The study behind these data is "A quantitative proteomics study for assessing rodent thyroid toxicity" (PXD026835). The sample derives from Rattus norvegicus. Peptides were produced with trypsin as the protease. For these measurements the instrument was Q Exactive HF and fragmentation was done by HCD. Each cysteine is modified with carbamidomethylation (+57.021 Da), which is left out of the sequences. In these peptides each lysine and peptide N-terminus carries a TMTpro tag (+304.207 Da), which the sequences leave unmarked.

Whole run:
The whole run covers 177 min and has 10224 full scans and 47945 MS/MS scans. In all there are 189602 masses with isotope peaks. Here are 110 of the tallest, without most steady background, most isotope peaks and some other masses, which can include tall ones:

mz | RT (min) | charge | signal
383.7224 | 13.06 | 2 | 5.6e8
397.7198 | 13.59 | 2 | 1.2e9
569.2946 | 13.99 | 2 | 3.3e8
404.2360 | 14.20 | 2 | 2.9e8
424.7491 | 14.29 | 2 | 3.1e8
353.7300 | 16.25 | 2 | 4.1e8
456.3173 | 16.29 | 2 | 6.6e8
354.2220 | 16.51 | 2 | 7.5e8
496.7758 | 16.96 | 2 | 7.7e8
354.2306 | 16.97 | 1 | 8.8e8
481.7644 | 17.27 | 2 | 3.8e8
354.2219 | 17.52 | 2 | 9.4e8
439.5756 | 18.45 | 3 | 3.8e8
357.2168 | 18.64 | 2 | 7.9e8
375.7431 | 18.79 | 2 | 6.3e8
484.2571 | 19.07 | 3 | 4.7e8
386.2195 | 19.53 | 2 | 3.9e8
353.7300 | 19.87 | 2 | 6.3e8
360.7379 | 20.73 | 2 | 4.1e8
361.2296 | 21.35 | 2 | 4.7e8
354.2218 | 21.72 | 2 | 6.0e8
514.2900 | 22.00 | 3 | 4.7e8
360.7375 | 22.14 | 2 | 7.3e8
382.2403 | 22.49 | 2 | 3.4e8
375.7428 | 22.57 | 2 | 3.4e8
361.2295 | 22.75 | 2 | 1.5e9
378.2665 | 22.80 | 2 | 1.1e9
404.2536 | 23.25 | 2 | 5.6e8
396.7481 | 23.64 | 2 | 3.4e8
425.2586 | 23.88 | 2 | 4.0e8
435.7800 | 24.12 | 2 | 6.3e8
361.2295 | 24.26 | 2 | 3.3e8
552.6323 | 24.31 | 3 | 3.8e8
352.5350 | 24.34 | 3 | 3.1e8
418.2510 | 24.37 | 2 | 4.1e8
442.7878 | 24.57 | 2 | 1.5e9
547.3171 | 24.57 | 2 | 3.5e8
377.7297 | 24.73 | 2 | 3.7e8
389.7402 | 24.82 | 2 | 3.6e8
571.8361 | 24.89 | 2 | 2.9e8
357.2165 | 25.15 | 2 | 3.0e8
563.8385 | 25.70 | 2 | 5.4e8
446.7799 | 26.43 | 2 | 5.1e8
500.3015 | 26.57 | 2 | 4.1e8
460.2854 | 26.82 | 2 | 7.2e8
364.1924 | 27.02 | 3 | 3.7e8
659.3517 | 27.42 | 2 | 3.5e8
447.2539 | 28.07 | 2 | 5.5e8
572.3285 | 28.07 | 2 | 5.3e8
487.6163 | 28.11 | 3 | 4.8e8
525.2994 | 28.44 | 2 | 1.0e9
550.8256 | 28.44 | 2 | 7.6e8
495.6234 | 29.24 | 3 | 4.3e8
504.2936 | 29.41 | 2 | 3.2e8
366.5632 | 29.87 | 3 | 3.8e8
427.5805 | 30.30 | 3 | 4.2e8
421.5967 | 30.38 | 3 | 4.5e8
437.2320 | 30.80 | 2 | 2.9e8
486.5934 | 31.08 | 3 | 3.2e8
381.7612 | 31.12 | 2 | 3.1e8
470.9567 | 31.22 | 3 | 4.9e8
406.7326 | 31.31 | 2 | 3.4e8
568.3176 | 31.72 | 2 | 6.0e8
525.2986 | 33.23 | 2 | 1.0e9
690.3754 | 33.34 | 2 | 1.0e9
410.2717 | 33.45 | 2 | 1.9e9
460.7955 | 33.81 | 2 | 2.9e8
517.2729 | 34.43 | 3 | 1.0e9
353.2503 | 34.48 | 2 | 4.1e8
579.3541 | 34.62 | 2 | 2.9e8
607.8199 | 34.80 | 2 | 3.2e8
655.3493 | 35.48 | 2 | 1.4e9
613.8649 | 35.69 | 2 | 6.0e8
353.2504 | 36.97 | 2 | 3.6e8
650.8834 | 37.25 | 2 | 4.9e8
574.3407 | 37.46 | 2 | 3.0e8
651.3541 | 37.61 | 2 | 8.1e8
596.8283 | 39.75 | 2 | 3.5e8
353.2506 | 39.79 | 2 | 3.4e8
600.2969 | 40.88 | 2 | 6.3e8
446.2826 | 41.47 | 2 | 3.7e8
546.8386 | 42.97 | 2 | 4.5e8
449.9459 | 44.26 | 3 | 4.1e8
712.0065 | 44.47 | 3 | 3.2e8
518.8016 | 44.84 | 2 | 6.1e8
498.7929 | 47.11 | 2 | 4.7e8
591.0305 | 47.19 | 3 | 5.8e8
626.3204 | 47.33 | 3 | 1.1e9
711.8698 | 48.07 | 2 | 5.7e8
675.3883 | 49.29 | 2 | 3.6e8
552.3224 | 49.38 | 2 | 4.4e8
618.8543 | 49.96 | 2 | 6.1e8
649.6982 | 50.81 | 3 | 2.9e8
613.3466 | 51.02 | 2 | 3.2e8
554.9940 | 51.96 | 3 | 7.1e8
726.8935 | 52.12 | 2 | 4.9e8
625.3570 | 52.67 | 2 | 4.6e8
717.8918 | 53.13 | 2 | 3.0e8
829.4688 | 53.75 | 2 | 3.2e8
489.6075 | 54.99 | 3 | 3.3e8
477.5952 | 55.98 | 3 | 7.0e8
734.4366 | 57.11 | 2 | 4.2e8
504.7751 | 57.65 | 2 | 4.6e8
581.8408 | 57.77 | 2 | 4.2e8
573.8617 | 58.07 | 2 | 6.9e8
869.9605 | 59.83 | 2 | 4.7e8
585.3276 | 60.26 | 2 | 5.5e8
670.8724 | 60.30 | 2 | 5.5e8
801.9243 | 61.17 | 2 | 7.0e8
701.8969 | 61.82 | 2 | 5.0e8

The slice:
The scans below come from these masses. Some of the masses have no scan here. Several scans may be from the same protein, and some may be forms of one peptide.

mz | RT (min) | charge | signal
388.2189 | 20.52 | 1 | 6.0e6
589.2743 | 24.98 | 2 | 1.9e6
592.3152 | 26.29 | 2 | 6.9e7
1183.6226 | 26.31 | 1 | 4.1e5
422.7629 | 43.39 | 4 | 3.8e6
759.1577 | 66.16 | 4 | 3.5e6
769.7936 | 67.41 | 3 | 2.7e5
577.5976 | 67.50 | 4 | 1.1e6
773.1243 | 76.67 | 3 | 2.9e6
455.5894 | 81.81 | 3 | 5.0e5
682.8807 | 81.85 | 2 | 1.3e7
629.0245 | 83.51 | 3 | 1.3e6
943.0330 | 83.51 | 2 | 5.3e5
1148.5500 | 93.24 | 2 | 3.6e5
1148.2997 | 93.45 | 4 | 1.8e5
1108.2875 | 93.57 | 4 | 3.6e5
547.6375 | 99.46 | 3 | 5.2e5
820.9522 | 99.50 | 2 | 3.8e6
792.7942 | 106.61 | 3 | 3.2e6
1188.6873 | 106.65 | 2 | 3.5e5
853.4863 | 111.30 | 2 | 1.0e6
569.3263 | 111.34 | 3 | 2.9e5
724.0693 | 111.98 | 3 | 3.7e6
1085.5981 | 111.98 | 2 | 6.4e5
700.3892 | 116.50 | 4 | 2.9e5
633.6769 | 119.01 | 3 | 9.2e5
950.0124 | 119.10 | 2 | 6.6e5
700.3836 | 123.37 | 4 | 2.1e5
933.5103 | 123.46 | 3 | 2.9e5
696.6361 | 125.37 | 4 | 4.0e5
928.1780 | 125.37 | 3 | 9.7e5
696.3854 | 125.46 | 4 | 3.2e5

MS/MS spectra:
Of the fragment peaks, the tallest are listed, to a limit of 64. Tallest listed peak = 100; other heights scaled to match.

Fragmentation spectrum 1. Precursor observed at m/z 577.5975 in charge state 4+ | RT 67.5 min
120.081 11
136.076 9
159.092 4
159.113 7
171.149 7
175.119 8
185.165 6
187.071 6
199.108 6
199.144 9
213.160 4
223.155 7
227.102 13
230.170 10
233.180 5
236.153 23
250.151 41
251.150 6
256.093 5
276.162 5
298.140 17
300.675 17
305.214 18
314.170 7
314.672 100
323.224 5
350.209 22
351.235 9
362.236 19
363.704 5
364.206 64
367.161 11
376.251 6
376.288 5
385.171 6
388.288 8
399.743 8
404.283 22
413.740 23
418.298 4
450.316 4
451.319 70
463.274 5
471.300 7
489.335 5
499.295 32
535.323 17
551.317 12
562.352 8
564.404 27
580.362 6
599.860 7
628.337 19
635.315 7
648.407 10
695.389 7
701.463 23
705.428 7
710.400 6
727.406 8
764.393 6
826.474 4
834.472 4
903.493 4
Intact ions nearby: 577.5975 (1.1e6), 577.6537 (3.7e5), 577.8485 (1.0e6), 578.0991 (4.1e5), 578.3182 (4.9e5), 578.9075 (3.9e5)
Leading candidate: GHEVVVIAPEASIHIK, probability 0.99
Annotation:
- 314.672: b3(2+)
- 451.319: y1
- 364.206: b4(2+)
- 250.151: b2(2+)
- 499.295: b2
- 564.404: y2
- 413.740: b5(2+)
- 701.463: y3
- 628.337: b3
- 362.236: b1
- 305.214: intact tag
- 298.140: internal APE
- 227.102: internal PE
- 351.235: y3(2+)
- 199.144: internal VV
- 727.406: b4
- 599.860: y8(2+)
- 223.155: internal IH-CO
- 471.300: a2
- 635.315: internal PEASIH
- 171.149: internal VV-CO
- 385.171: internal PEAS
- 199.108: internal PE-CO
- 251.150: internal IH
- 185.165: internal VI-CO
- 463.274: b6(2+)
- 213.160: internal VI
- 826.474: b5

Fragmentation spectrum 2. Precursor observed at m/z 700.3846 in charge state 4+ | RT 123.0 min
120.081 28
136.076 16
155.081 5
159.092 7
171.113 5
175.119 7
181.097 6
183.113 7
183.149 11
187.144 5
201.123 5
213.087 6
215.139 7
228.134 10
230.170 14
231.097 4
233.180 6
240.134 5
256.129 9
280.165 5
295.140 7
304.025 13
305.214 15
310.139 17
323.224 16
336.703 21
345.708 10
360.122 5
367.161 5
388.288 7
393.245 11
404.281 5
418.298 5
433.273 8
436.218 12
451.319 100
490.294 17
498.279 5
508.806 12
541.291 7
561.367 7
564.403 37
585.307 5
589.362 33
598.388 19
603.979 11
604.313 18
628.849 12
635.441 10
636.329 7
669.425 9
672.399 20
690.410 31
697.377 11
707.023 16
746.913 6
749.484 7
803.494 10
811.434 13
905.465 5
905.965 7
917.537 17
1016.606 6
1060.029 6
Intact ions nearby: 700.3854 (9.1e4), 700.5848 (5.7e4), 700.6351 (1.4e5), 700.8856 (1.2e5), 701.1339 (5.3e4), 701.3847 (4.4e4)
Leading candidate: GAGVTLNVLEM[+15.9949]TADDLENALK, probability 0.99
Annotation:
- 451.319: y1
- 564.403: y2
- 589.362: b4
- 690.410: b5
- 672.399: b5-H2O
- 917.537: b7
- 490.294: b3
- 305.214: intact tag
- 697.377: y10(2+)
- 228.134: internal AGV
- 635.441: y3
- 803.494: b6
- 433.273: b2
- 749.484: y4
- 561.367: a4
- 1016.606: b8

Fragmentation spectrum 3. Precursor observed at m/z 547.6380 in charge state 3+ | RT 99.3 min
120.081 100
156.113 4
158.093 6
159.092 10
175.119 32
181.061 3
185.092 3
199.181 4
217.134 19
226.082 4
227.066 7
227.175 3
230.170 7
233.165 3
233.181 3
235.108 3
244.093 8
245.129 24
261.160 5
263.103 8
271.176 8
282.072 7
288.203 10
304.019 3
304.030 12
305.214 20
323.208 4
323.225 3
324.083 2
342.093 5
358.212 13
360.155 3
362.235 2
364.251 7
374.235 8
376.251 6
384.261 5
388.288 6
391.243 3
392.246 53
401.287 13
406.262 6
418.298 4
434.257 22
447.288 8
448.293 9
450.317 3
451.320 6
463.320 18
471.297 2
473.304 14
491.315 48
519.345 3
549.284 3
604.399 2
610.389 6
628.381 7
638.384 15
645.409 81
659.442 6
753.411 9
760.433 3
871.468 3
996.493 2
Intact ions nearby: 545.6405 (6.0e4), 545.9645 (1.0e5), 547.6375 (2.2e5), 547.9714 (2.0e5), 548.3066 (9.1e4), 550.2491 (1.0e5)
Leading candidate: SVFDQDPFLLR, probability 0.99
Annotation:
- 120.081: immonium F
- 645.409: y5
- 392.246: b1
- 491.315: b2
- 175.119: y1
- 245.129: internal PF
- 305.214: intact tag
- 217.134: internal PF-CO
- 463.320: a2
- 638.384: b3
- 473.304: b2-H2O
- 401.287: y3
- 358.212: internal PFL
- 288.203: y2
- 753.411: b4
- 271.176: y2-NH3
- 244.093: internal DQ
- 263.103: internal FD
- 364.251: a1
- 628.381: y5-NH3
- 610.389: a3
- 158.093: y1-NH3
- 384.261: y3-NH3
- 261.160: internal FL
- 199.181: internal LL-CO
- 323.208: y5(2+)
- 760.433: y6
- 227.175: internal LL
- 235.108: internal FD-CO
- 233.165: internal FL-CO
- 871.468: y7-NH3
- 360.155: internal DPF
- 996.493: b6
- 471.297: internal PFLL

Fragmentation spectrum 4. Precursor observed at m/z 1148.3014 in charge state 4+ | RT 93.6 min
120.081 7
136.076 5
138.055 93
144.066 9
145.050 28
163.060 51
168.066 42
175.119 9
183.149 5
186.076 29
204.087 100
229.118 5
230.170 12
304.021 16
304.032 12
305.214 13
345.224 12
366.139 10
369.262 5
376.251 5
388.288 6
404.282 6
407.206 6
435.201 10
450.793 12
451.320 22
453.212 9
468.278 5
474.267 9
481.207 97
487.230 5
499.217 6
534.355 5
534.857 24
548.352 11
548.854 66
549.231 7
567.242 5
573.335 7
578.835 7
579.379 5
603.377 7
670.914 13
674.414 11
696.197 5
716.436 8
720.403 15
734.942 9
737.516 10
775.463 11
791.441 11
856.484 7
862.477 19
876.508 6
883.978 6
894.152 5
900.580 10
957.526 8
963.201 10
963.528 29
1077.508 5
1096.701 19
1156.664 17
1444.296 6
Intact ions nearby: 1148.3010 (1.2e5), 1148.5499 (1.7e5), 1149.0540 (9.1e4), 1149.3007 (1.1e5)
Leading candidate: unknown

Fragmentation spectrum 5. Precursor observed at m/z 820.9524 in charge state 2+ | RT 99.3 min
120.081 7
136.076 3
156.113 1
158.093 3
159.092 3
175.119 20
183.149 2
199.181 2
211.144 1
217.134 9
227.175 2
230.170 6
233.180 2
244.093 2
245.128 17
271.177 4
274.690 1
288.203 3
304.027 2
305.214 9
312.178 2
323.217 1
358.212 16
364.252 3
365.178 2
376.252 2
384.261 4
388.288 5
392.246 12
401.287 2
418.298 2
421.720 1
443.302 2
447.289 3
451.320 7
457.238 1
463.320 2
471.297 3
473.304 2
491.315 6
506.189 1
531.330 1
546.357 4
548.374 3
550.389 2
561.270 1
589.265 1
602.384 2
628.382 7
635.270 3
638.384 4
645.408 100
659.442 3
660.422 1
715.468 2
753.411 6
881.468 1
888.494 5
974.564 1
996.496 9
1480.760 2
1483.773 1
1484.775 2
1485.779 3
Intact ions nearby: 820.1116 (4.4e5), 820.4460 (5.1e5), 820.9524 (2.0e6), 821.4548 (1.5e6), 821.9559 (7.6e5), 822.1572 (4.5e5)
Same neutral mass as scan 3, at another charge and at about the same time. Recurring here: that scan's b2, b3, b4, b6, y1, y2, y3 and y5.
Leading candidate: SVFDQDPFLLR, probability 0.99
Annotation:
- 645.408: y5
- 175.119: y1
- 245.128: internal PF
- 358.212: internal PFL
- 392.246: b1
- 217.134: internal PF-CO
- 305.214: intact tag
- 996.496: b6
- 628.382: y5-NH3
- 120.081: immonium F
- 491.315: b2
- 753.411: b4
- 888.494: y7
- 271.177: y2-NH3
- 638.384: b3
- 384.261: y3-NH3
- 158.093: y1-NH3
- 288.203: y2
- 471.297: internal PFLL
- 364.252: a1
- 199.181: internal LL-CO
- 463.320: a2
- 227.175: internal LL
- 244.093: internal DQ
- 401.287: y3
- 473.304: b2-H2O
- 881.468: b5
- 531.330: y4-NH3
- 506.189: internal FDQD

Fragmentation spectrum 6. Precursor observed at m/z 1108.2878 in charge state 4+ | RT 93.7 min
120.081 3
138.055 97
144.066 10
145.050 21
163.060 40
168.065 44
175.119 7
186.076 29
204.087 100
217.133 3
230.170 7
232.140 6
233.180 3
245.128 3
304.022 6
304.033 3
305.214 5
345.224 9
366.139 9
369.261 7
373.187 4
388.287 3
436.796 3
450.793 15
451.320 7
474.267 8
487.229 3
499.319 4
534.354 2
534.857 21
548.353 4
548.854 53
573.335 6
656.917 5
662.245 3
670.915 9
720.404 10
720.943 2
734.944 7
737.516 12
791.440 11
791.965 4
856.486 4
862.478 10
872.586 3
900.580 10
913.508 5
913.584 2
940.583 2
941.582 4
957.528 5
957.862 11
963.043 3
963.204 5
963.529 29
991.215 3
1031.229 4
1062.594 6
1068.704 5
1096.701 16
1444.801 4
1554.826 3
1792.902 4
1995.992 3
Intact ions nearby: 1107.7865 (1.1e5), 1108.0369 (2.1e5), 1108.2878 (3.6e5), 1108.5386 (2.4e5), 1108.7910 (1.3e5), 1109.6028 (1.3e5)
Leading candidate: unidentified

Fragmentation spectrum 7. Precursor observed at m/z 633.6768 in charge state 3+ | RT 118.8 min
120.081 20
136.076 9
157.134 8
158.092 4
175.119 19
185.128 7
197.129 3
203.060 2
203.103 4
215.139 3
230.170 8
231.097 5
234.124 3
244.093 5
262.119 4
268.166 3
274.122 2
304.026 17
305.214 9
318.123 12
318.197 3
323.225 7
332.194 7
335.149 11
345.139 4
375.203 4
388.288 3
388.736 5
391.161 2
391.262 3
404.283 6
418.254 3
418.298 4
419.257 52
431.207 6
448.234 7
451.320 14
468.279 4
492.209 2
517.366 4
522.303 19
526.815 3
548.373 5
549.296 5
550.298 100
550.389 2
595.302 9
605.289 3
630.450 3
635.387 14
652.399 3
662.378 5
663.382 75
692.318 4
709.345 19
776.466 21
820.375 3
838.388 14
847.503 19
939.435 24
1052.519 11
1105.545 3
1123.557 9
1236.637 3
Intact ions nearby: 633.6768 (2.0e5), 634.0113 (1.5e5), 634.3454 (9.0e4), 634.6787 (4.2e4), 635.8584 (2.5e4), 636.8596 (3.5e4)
Leading candidate: NMIIALTENFLCR, probability 0.99
Annotation:
- 550.298: b2
- 663.382: b3
- 419.257: b1
- 939.435: y7
- 776.466: b4
- 120.081: immonium F
- 522.303: a2
- 175.119: y1
- 709.345: y5
- 847.503: b5
- 838.388: y6
- 635.387: a3
- 318.123: y2-NH3
- 1052.519: y8
- 335.149: y2
- 305.214: intact tag
- 595.302: y4
- 1123.557: y9
- 157.134: internal IA-CO
- 448.234: y3
- 185.128: internal IA
- 431.207: y3-NH3
- 244.093: internal EN
- 231.097: internal TE
- 345.139: internal TEN
- 158.092: y1-NH3
- 692.318: y5-NH3
- 203.103: internal TE-CO
- 375.203: internal NFL
- 262.119: internal NF
- 1236.637: y10
- 234.124: internal NF-CO
- 391.262: a1
- 820.375: y6-H2O
- 1105.545: y9-H2O
- 215.139: internal LT
- 197.129: internal LT-H2O
- 274.122: internal LC
- 492.209: internal TENF
- 391.161: internal ENF

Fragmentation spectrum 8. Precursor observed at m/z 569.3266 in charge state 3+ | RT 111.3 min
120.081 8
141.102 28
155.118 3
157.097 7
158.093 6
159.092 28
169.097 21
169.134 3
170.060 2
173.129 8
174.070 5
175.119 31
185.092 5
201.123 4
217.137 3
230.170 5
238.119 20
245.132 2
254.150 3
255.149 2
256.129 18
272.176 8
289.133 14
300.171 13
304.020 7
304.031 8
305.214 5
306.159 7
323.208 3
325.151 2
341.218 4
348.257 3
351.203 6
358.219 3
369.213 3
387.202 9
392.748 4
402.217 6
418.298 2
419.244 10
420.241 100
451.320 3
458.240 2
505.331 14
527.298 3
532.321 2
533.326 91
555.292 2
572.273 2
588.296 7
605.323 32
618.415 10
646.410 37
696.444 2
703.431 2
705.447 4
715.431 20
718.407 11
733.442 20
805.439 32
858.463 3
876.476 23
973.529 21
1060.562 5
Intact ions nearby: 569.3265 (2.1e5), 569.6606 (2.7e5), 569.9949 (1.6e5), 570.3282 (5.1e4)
Leading candidate: DLLSPASIWLMR, probability 0.99
Annotation:
- 420.241: b1
- 533.326: b2
- 646.410: b3
- 805.439: y6
- 605.323: y4
- 175.119: y1
- 141.102: internal PA-CO
- 159.092: immonium W
- 876.476: y7
- 973.529: y8
- 169.097: internal PA
- 733.442: b4
- 715.431: b4-H2O
- 238.119: internal SPA-H2O
- 256.129: internal SPA
- 289.133: y2-NH3
- 505.331: a2
- 300.171: internal IW
- 718.407: y5
- 419.244: y3
- 618.415: a3
- 387.202: internal SIW
- 173.129: internal LS-CO
- 272.176: internal IW-CO
- 157.097: internal SP-CO
- 306.159: y2
- 588.296: y4-NH3
- 402.217: y3-NH3
- 158.093: y1-NH3
- 185.092: internal SP
- 1060.562: y9
- 305.214: intact tag
- 201.123: internal LS
- 705.447: a4
- 369.213: internal LSPA
- 858.463: y7-H2O
- 217.137: internal LM-CO
- 245.132: internal LM
- 555.292: internal PASIW
- 458.240: internal ASIW

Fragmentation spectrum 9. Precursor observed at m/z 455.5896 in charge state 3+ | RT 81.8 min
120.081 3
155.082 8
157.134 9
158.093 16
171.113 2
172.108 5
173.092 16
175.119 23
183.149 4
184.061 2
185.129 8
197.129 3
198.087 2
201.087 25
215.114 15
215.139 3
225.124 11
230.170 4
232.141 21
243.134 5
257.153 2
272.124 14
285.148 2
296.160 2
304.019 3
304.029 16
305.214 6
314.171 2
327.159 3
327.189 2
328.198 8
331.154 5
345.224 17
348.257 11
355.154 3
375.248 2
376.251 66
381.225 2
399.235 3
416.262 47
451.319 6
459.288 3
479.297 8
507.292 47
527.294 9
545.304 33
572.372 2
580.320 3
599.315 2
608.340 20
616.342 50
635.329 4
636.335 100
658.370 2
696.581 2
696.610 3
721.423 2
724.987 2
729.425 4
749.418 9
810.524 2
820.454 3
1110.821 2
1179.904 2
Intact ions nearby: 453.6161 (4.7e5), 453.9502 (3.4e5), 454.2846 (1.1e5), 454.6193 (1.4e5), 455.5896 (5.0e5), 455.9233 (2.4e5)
Leading candidate: AMEIAEALGR, probability 0.99
Annotation:
- 636.335: b3
- 376.251: b1
- 616.342: y6
- 507.292: b2
- 416.262: y4
- 545.304: y5
- 201.087: internal AE
- 175.119: y1
- 232.141: y2
- 608.340: a3
- 345.224: y3
- 158.093: y1-NH3
- 173.092: internal AE-CO
- 215.114: y2-NH3
- 272.124: internal AEA
- 225.124: internal EI-H2O
- 348.257: a1
- 527.294: y5-H2O
- 157.134: internal IA-CO
- 749.418: b4
- 328.198: y3-NH3
- 185.129: internal IA
- 479.297: a2
- 305.214: intact tag
- 243.134: internal EI
- 729.425: y7
- 399.235: y4-NH3
- 215.139: internal EI-CO
- 820.454: b5
- 171.113: internal LG
- 296.160: internal EIA-H2O
- 721.423: a4
- 314.171: internal EIA
- 599.315: y6-NH3

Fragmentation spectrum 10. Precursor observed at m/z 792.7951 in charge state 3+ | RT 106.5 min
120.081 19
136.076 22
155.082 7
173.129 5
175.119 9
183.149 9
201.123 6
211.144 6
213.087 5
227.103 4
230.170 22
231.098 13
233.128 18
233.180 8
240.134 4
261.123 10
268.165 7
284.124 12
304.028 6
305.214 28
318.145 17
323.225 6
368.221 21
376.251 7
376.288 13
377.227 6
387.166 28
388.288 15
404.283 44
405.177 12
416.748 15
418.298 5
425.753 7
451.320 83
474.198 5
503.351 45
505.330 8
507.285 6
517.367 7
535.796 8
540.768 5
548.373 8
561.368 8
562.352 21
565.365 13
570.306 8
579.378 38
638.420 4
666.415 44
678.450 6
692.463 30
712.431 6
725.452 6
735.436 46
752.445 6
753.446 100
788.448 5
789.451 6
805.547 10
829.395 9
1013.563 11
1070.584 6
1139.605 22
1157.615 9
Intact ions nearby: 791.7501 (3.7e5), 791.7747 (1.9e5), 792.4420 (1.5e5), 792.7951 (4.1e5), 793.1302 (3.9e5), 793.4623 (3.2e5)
Leading candidate: VVYSPYGSLATEILQK, probability 0.99
Annotation:
- 753.446: b4
- 451.320: y1
- 735.436: b4-H2O
- 503.351: b2
- 404.283: b1
- 666.415: b3
- 579.378: y2
- 692.463: y3
- 305.214: intact tag
- 1139.605: b8-H2O
- 136.076: immonium Y
- 562.352: y2-NH3
- 233.128: internal PY-CO
- 318.145: internal PYG
- 376.288: a1
- 231.098: internal TE
- 405.177: internal SPYG
- 1013.563: b6
- 261.123: internal PY
- 805.547: y4
- 1157.615: b8
- 561.368: y2-H2O
- 201.123: internal SL
- 725.452: a4
- 1070.584: b7
- 173.129: internal SL-CO
- 213.087: internal TE-H2O
- 638.420: a3

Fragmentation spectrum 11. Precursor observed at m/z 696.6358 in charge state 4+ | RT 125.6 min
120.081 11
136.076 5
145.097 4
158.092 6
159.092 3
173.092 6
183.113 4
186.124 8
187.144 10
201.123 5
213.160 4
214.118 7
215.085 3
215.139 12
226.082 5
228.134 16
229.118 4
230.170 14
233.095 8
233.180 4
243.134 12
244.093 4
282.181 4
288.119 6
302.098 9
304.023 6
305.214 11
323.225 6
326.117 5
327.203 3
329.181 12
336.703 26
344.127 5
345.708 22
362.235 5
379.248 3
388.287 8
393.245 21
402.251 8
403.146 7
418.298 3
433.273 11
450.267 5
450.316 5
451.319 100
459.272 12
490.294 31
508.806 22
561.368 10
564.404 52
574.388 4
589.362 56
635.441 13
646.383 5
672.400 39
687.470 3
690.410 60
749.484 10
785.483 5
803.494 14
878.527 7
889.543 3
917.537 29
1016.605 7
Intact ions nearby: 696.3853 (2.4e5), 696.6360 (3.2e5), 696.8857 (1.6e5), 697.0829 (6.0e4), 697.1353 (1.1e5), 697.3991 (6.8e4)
Leading candidate: GAGVTLNVLEMTADDLENALK as its M+1 isotope, probability 0.99
Annotation:
- 451.319: y1
- 690.410: b5
- 589.362: b4
- 564.404: y2
- 672.400: b5-H2O
- 490.294: b3
- 917.537: b7
- 228.134: internal LN
- 803.494: b6
- 635.441: y3
- 329.181: internal TLN
- 215.139: internal TL
- 243.134: internal LE
- 305.214: intact tag
- 433.273: b2
- 561.368: a4
- 187.144: internal TL-CO
- 749.484: y4
- 302.098: internal ADD
- 186.124: internal NV-CO
- 233.095: internal MT
- 403.146: internal TADD
- 1016.605: b8
- 878.527: y5
- 214.118: internal NV
- 173.092: internal TA
- 288.119: internal TAD
- 785.483: b6-H2O
- 201.123: internal VT
- 226.082: internal EN-H2O
- 362.235: b1
- 183.113: internal VT-H2O
- 213.160: internal VL
- 145.097: internal TA-CO
- 229.118: internal DL
- 244.093: internal EN
- 327.203: internal LNV
- 889.543: a7
- 215.085: internal MT-H2O

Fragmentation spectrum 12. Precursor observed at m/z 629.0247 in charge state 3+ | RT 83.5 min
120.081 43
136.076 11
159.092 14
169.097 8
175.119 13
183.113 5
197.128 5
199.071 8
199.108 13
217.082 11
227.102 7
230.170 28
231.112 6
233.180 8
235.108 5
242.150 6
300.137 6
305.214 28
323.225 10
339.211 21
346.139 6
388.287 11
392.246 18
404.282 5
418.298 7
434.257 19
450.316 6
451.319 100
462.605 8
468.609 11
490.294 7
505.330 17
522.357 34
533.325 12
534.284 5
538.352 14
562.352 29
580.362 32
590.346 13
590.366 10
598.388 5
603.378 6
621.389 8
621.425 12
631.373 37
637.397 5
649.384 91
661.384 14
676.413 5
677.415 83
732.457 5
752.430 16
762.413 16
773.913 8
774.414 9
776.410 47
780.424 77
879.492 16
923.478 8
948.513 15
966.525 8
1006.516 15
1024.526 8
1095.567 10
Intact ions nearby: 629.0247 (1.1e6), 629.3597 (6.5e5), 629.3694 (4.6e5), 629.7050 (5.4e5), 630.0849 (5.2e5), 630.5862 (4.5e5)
Leading candidate: SLGSMVSEIPEK, probability 0.99
Annotation:
- 451.319: y1
- 649.384: b4
- 677.415: y3
- 780.424: b5
- 631.373: b4-H2O
- 580.362: y2
- 562.352: b3
- 305.214: intact tag
- 339.211: y3(2+)
- 392.246: b1
- 505.330: b2
- 762.413: b5-H2O
- 752.430: a5
- 879.492: b6
- 948.513: b7-H2O
- 199.108: internal PE-CO
- 217.082: internal SE
- 1095.567: b8
- 621.389: a4
- 199.071: internal SE-H2O
- 966.525: b7
- 227.102: internal PE

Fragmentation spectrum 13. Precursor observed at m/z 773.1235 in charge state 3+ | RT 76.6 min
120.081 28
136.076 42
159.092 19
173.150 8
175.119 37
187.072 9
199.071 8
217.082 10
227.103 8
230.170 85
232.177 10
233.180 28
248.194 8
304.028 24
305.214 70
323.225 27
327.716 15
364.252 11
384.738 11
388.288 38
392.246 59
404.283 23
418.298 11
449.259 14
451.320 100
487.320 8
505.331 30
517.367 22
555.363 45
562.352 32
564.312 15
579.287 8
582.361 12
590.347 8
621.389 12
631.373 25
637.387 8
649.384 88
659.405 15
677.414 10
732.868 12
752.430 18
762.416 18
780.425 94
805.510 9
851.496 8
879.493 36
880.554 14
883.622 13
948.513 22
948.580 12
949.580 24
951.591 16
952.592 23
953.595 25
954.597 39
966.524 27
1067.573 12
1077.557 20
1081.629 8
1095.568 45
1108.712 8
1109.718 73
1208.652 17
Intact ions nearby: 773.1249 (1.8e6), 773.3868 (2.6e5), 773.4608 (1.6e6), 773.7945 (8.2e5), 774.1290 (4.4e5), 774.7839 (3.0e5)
Compared with scan 12, the neutral mass is about 432.30 Da heavier. The peaks in common include that scan's b2, b3, b4, b5, b6, b7, b8 and y1. Moved by the same mass, divided by the ion's charge: scan 12's y3 to 1109.718 (y4 here), y3(2+) to 555.363 (y4(2+) here).
Leading candidate: SLGSMVSEIPEKK, probability 0.99
Annotation:
- 451.320: y1
- 780.425: b5
- 649.384: b4
- 1109.718: y4
- 305.214: intact tag
- 392.246: b1
- 555.363: y4(2+)
- 1095.568: b8
- 879.493: b6
- 562.352: b3
- 505.331: b2
- 966.524: b7
- 631.373: b4-H2O
- 948.513: b7-H2O
- 1077.557: b8-H2O
- 752.430: a5
- 762.416: b5-H2O
- 1208.652: b9
- 659.405: internal PEK
- 883.622: y2
- 621.389: a4
- 1067.573: a8
- 364.252: a1
- 217.082: internal SE
- 199.071: internal SE-H2O
- 487.320: b2-H2O
- 227.103: internal PE
- 851.496: a6

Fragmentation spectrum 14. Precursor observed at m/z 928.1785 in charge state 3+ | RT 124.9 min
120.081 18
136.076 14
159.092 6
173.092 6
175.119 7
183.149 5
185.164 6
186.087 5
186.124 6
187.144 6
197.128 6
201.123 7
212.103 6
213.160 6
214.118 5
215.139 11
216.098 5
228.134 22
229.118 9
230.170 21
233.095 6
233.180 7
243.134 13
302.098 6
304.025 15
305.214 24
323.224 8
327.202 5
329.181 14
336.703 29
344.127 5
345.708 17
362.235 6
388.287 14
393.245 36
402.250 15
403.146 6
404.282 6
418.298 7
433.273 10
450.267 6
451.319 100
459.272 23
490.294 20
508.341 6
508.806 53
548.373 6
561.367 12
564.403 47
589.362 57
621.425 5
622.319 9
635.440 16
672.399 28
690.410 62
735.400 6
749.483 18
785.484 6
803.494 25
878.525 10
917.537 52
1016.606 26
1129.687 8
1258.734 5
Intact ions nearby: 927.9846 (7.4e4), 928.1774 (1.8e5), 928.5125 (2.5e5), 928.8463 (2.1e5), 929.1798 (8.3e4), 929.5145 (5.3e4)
Relative to scan 2, the neutral mass is about 16.00 Da lighter. Shared peaks include scan 2's b5, b6, b7, b8, y1, y2, y3 and y4.
Leading candidate: GAGVTLNVLEMTADDLENALK, probability 0.99
Annotation:
- 451.319: y1
- 690.410: b5
- 589.362: b4
- 917.537: b7
- 564.403: y2
- 672.399: b5-H2O
- 1016.606: b8
- 803.494: b6
- 305.214: intact tag
- 228.134: internal LN
- 490.294: b3
- 749.483: y4
- 635.440: y3
- 329.181: internal TLN
- 243.134: internal LE
- 561.367: a4
- 215.139: internal TL
- 878.525: y5
- 433.273: b2
- 229.118: internal DL
- 1129.687: b9
- 201.123: internal VT
- 302.098: internal ADD
- 785.484: b6-H2O
- 213.160: internal VL
- 362.235: b1
- 233.095: internal MT
- 403.146: internal TADD
- 186.124: internal NV-CO
- 173.092: internal TA
- 187.144: internal TL-CO
- 185.164: internal VL-CO
- 197.128: internal TL-H2O
- 1258.734: b10
- 214.118: internal NV
- 186.087: internal NA
- 327.202: internal LNV

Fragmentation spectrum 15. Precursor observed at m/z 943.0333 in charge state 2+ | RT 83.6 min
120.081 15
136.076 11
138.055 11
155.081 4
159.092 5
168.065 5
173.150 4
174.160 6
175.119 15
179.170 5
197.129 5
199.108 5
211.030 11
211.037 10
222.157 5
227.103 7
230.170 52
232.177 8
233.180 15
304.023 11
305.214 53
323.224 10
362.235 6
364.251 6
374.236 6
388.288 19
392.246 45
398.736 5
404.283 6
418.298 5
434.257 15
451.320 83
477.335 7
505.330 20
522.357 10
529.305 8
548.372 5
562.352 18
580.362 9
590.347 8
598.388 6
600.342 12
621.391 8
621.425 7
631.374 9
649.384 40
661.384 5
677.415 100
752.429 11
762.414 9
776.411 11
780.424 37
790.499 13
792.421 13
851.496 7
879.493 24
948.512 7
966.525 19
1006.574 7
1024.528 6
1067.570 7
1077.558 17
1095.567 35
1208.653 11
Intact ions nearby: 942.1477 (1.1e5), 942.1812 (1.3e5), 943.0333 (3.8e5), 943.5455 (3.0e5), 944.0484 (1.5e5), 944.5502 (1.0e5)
The same neutral mass as scan 12, in a different charge state and at about the same time. Recurring here: scan 12's b4, b5, b6, b7, b8, y1, y2 and y3.
Leading candidate: SLGSMVSEIPEK, probability 0.99
Annotation:
- 677.415: y3
- 451.320: y1
- 305.214: intact tag
- 392.246: b1
- 649.384: b4
- 780.424: b5
- 1095.567: b8
- 879.493: b6
- 505.330: b2
- 966.525: b7
- 562.352: b3
- 1077.558: b8-H2O
- 790.499: y4
- 1208.653: b9
- 752.429: a5
- 580.362: y2
- 631.374: b4-H2O
- 762.414: b5-H2O
- 621.391: a4
- 948.512: b7-H2O
- 1006.574: y6
- 227.103: internal PE
- 1067.570: a8
- 851.496: a6
- 477.335: a2
- 364.251: a1
- 199.108: internal PE-CO

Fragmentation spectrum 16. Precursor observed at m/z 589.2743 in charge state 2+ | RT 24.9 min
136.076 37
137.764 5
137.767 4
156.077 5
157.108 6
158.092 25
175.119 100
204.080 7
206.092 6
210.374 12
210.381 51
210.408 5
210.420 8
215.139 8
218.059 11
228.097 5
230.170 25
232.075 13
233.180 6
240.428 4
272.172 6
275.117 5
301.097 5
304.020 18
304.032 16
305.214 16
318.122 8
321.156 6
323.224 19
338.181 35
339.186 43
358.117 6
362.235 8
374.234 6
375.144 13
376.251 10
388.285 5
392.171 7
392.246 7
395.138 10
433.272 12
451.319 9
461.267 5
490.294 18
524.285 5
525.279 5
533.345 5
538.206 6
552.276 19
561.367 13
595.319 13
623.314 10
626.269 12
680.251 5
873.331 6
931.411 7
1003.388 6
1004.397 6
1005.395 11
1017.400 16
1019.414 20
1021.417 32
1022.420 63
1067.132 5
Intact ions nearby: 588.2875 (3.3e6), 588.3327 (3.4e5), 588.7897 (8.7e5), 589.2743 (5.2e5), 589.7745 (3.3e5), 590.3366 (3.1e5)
Leading candidate: SCAYGCR, probability 0.95
Annotation:
- 175.119: y1
- 136.076: immonium Y
- 158.092: y1-NH3
- 552.276: b2
- 305.214: intact tag
- 375.144: y3-NH3
- 595.319: a3
- 626.269: y5
- 623.314: b3
- 395.138: internal CAY
- 318.122: y2-NH3
- 392.246: b1
- 392.171: y3
- 157.108: y1-H2O
- 538.206: y4-NH3
- 524.285: a2

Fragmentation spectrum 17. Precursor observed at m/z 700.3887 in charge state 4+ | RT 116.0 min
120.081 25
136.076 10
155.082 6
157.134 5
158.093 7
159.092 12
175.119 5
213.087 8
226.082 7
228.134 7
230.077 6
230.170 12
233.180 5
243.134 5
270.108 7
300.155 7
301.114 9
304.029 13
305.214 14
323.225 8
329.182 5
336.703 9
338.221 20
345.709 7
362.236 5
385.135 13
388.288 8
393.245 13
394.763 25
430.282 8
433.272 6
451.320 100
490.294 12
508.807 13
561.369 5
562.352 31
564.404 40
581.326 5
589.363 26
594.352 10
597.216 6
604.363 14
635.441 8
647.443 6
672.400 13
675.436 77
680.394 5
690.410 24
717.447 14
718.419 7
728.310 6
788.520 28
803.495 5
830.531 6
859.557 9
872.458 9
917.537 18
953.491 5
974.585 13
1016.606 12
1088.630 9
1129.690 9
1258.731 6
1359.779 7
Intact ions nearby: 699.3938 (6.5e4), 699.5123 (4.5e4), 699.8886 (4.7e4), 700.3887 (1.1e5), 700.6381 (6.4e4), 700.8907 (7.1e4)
The same precursor as scan 2, but 7 min earlier. Recurring here: scan 2's b4, b5, b6, b7, b8, y1, y2 and y3.
Leading candidate: GAGVTLNVLEM[+15.9949]TADDLENALK, probability 0.90
Annotation:
- 451.320: y1
- 564.404: y2
- 589.363: b4
- 690.410: b5
- 917.537: b7
- 305.214: intact tag
- 672.400: b5-H2O
- 974.585: y6-NH3
- 1016.606: b8
- 490.294: b3
- 1129.690: b9
- 1088.630: y7-H2O
- 635.441: y3
- 228.134: internal AGV
- 433.272: b2
- 1258.731: b10
- 561.369: a4
- 329.182: internal TLN
- 803.495: b6
- 362.236: b1

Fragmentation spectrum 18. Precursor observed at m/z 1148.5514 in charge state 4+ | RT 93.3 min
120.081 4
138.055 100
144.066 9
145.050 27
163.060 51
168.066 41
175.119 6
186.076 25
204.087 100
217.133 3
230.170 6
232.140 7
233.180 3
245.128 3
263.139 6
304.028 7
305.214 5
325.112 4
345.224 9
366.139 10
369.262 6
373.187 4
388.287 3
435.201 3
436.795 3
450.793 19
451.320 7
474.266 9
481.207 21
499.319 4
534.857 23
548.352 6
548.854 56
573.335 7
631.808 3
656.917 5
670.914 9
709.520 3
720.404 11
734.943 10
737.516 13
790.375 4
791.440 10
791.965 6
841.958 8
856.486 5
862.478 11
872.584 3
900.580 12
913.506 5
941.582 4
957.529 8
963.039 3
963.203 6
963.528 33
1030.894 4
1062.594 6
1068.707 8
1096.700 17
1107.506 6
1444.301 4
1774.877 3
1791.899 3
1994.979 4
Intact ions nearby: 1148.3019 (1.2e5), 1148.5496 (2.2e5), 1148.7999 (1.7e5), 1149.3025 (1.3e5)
Leading candidate: KYPVPFQNEN[+1702.5813]VTAAFVELGR as its M+1 isotope, probability 0.90
Annotation:
- 204.087: oxonium HexNAc
- 138.055: oxonium HexNAc fragment
- 548.854: b4(2+)
- 168.066: oxonium HexNAc-2H2O
- 963.528: y9
- 186.076: oxonium HexNAc-H2O
- 450.793: b2(2+)
- 1096.700: b4
- 737.516: b1
- 900.580: b2
- 862.478: y8
- 720.404: y6
- 791.440: y7
- 734.943: b7(2+)
- 366.139: oxonium HexHexNAc
- 345.224: y3
- 474.266: y4
- 670.914: b6(2+)
- 144.066: oxonium HexNAc fragment
- 1068.707: a4
- 232.140: y2
- 573.335: y5
- 175.119: y1
- 791.965: b8(2+)
- 963.203: Y0(3+)
- 369.262: b1(2+)
- 1062.594: y10
- 913.506: b10(2+)
- 305.214: intact tag
- 856.486: b9(2+)
- 373.187: internal PFQ
- 499.319: b3(2+)
- 1030.894: Y1(3+)
- 120.081: immonium F
- 1444.301: Y0(2+)
- 1791.899: y16
- 1774.877: y16-NH3
- 872.584: a2
- 963.039: b11(2+)
- 217.133: internal PF-CO
- 709.520: a1
- 245.128: internal PF

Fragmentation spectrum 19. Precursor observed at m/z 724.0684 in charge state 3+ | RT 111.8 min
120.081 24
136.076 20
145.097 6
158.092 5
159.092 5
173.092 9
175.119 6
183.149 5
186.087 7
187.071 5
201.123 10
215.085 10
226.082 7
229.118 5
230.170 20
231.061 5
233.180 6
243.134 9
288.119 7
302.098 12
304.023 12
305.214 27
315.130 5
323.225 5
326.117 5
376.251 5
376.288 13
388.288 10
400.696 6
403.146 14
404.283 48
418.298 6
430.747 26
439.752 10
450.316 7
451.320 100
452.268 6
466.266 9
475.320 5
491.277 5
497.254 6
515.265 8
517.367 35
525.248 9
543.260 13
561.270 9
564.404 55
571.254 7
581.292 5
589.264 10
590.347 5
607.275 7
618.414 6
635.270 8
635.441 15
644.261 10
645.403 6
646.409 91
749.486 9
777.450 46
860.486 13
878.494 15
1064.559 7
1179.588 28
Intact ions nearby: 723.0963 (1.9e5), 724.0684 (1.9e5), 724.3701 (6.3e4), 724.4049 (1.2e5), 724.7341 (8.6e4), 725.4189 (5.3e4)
Compared with scan 14, the neutral mass is about 612.33 Da lighter. Recurring here: scan 14's y1, y2, y3 and y4. Shifted by that mass: scan 14's b8 to 404.283 (b1 here), b9 to 517.367 (b2 here), b10 to 646.409 (b3 here).
Leading candidate: VLEMTADDLENALK, probability 0.99
Annotation:
- 451.320: y1
- 646.409: b3
- 564.404: y2
- 404.283: b1
- 777.450: b4
- 517.367: b2
- 1179.588: b8
- 305.214: intact tag
- 635.441: y3
- 878.494: b5
- 403.146: internal TADD
- 860.486: b5-H2O
- 376.288: a1
- 302.098: internal ADD
- 201.123: internal DL-CO
- 749.486: y4
- 243.134: internal LE
- 173.092: internal TA
- 288.119: internal TAD
- 1064.559: b7
- 186.087: internal NA
- 145.097: internal TA-CO
- 618.414: a3
- 187.071: internal AD
- 158.092: internal NA-CO
- 229.118: internal DL
- 231.061: internal DD
- 315.130: internal ENA

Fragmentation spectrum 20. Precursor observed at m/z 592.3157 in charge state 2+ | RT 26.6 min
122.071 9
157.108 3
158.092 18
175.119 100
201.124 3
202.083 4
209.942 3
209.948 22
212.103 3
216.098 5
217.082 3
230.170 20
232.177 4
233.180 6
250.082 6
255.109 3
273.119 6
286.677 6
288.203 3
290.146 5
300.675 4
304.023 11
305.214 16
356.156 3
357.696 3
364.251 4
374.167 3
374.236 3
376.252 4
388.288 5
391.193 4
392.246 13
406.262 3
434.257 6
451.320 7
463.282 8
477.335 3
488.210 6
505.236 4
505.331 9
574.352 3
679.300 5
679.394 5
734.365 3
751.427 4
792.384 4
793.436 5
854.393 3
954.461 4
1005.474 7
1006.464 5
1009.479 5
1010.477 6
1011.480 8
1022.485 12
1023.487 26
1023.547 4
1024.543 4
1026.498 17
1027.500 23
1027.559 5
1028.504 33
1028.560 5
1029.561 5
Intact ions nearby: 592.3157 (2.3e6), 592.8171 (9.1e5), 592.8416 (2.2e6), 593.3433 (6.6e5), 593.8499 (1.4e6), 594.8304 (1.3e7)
Leading candidate: SLSSNTDR, probability 0.99
Annotation:
- 175.119: y1
- 158.092: y1-NH3
- 305.214: intact tag
- 392.246: b1
- 505.331: b2
- 488.210: y4-NH3
- 273.119: y2-NH3
- 793.436: b5
- 290.146: y2
- 679.394: b4
- 679.300: y6
- 364.251: a1
- 792.384: y7
- 505.236: y4
- 391.193: y3
- 157.108: y1-H2O
- 574.352: b3-H2O
- 374.167: y3-NH3
- 477.335: a2

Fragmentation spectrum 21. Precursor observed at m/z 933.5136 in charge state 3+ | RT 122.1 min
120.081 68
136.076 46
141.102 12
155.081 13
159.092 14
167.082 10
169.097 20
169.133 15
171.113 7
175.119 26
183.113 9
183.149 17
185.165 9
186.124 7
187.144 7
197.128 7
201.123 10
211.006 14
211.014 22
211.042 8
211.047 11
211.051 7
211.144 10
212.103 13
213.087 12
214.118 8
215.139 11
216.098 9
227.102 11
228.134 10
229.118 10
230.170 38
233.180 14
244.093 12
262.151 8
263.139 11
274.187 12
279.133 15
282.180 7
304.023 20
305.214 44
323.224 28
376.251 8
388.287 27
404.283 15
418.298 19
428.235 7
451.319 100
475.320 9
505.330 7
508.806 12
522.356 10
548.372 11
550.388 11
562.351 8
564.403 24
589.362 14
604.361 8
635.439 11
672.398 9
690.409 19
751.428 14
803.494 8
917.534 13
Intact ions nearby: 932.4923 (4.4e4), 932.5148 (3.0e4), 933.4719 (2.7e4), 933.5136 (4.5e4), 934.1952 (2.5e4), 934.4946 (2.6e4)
The same neutral mass as scan 17, in a different charge state, but 6 min later. The peaks in common include that scan's b4, b5, b6, b7, y1, y2 and y3.
Leading candidate: GAGVTLNVLEM[+15.9949]TADDLENALK, probability 0.90
Annotation:
- 451.319: y1
- 305.214: intact tag
- 564.403: y2
- 690.409: b5
- 589.362: b4
- 917.534: b7
- 635.439: y3
- 228.134: internal AGV
- 672.398: b5-H2O
- 803.494: b6

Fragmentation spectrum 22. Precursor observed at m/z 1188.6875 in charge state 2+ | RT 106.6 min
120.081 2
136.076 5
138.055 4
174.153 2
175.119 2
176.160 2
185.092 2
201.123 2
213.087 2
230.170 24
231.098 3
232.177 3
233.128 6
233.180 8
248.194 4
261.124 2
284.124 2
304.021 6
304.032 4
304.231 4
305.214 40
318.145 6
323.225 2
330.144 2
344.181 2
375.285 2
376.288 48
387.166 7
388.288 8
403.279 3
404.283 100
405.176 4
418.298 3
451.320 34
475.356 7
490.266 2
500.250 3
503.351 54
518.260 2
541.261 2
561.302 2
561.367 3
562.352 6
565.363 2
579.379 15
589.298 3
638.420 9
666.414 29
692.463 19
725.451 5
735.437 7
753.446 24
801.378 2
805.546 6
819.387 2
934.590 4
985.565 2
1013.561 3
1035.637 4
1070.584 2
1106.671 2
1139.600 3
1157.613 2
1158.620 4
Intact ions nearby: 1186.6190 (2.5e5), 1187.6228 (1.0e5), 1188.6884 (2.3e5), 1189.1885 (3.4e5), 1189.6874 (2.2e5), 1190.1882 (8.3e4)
Same neutral mass as scan 10, at another charge and at about the same time. Shared peaks include that scan's b4, b6, b7, b8, y1, y2, y3 and y4.
Leading candidate: VVYSPYGSLATEILQK, probability 0.99
Annotation:
- 404.283: b1
- 503.351: b2
- 376.288: a1
- 305.214: intact tag
- 451.320: y1
- 666.414: b3
- 753.446: b4
- 692.463: y3
- 579.379: y2
- 638.420: a3
- 475.356: a2
- 735.437: b4-H2O
- 562.352: y2-NH3
- 805.546: y4
- 318.145: internal PYG
- 233.128: internal PY-CO
- 136.076: immonium Y
- 725.451: a4
- 405.176: internal SPYG
- 1035.637: y6
- 934.590: y5
- 1013.561: b6
- 589.298: internal PYGSLA
- 1139.600: b8-H2O
- 561.367: y2-H2O
- 231.098: internal TE
- 1106.671: y7
- 518.260: internal PYGSL
- 261.124: internal PY
- 344.181: internal TEI
- 201.123: internal SL
- 1157.613: b8
- 185.092: internal SP
- 1070.584: b7
- 213.087: internal TE-H2O
- 985.565: a6

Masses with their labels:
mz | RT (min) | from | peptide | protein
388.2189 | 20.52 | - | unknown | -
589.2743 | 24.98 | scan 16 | SCAYGCR | Ugt1a1 (or a close relative)
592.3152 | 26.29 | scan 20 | SLSSNTDR | Ugt1a1
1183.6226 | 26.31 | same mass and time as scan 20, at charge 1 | SLSSNTDR | Ugt1a1
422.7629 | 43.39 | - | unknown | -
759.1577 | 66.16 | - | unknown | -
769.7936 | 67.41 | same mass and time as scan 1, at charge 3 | GHEVVVIAPEASIHIK | Ugt1a1
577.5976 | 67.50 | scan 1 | GHEVVVIAPEASIHIK | Ugt1a1
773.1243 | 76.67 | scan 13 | SLGSMVSEIPEKK | Ugt1a1 (or a close relative)
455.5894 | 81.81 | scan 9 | AMEIAEALGR | Ugt1a1 (or a close relative)
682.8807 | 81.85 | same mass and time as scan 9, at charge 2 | AMEIAEALGR | Ugt1a1 (or a close relative)
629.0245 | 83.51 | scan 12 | SLGSMVSEIPEK | Ugt1a1 (or a close relative)
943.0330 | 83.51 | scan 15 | SLGSMVSEIPEK | Ugt1a1 (or a close relative)
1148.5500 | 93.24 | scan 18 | KYPVPFQNEN[+1702.5813]VTAAFVELGR as its M+1 isotope | Ugt1a1
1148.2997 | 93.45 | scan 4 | unknown | -
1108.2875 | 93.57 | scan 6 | unknown | -
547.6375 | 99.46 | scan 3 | SVFDQDPFLLR | Ugt1a1
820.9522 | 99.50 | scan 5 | SVFDQDPFLLR | Ugt1a1
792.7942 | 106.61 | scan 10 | VVYSPYGSLATEILQK | Ugt1a1
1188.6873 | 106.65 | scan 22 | VVYSPYGSLATEILQK | Ugt1a1
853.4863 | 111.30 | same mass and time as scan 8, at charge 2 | DLLSPASIWLMR | Ugt1a1
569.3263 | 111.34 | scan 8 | DLLSPASIWLMR | Ugt1a1
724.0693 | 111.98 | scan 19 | VLEMTADDLENALK | Ugt1a1 (or a close relative)
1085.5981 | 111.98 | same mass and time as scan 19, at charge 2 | VLEMTADDLENALK | Ugt1a1 (or a close relative)
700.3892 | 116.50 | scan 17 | GAGVTLNVLEM[+15.9949]TADDLENALK | Ugt1a1 (or a close relative)
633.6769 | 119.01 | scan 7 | NMIIALTENFLCR | Ugt1a1
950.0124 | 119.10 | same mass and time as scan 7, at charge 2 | NMIIALTENFLCR | Ugt1a1
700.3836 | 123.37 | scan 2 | GAGVTLNVLEM[+15.9949]TADDLENALK | Ugt1a1 (or a close relative)
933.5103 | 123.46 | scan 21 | GAGVTLNVLEM[+15.9949]TADDLENALK | Ugt1a1 (or a close relative)
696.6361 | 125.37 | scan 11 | GAGVTLNVLEMTADDLENALK as its M+1 isotope | Ugt1a1 (or a close relative)
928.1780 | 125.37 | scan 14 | GAGVTLNVLEMTADDLENALK | Ugt1a1 (or a close relative)
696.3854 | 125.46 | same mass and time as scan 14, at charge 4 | GAGVTLNVLEMTADDLENALK | Ugt1a1 (or a close relative)

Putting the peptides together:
- Scans 1, 2, 3, 5, 7, 8, 9, 10, 11, 12, 13, 14, 15, 16, 17, 18, 19, 20, 21 and 22: 13 peptides of UDP-glucuronosyltransferase 1A1 (Ugt1a1, Q64550). These scans cover residues 56-71, 80-110, 198-205, 214-242, 248-259, 308-330, 410-430 and 511-517 of its 535 residues. 6 of the peptides could also come from a close relative.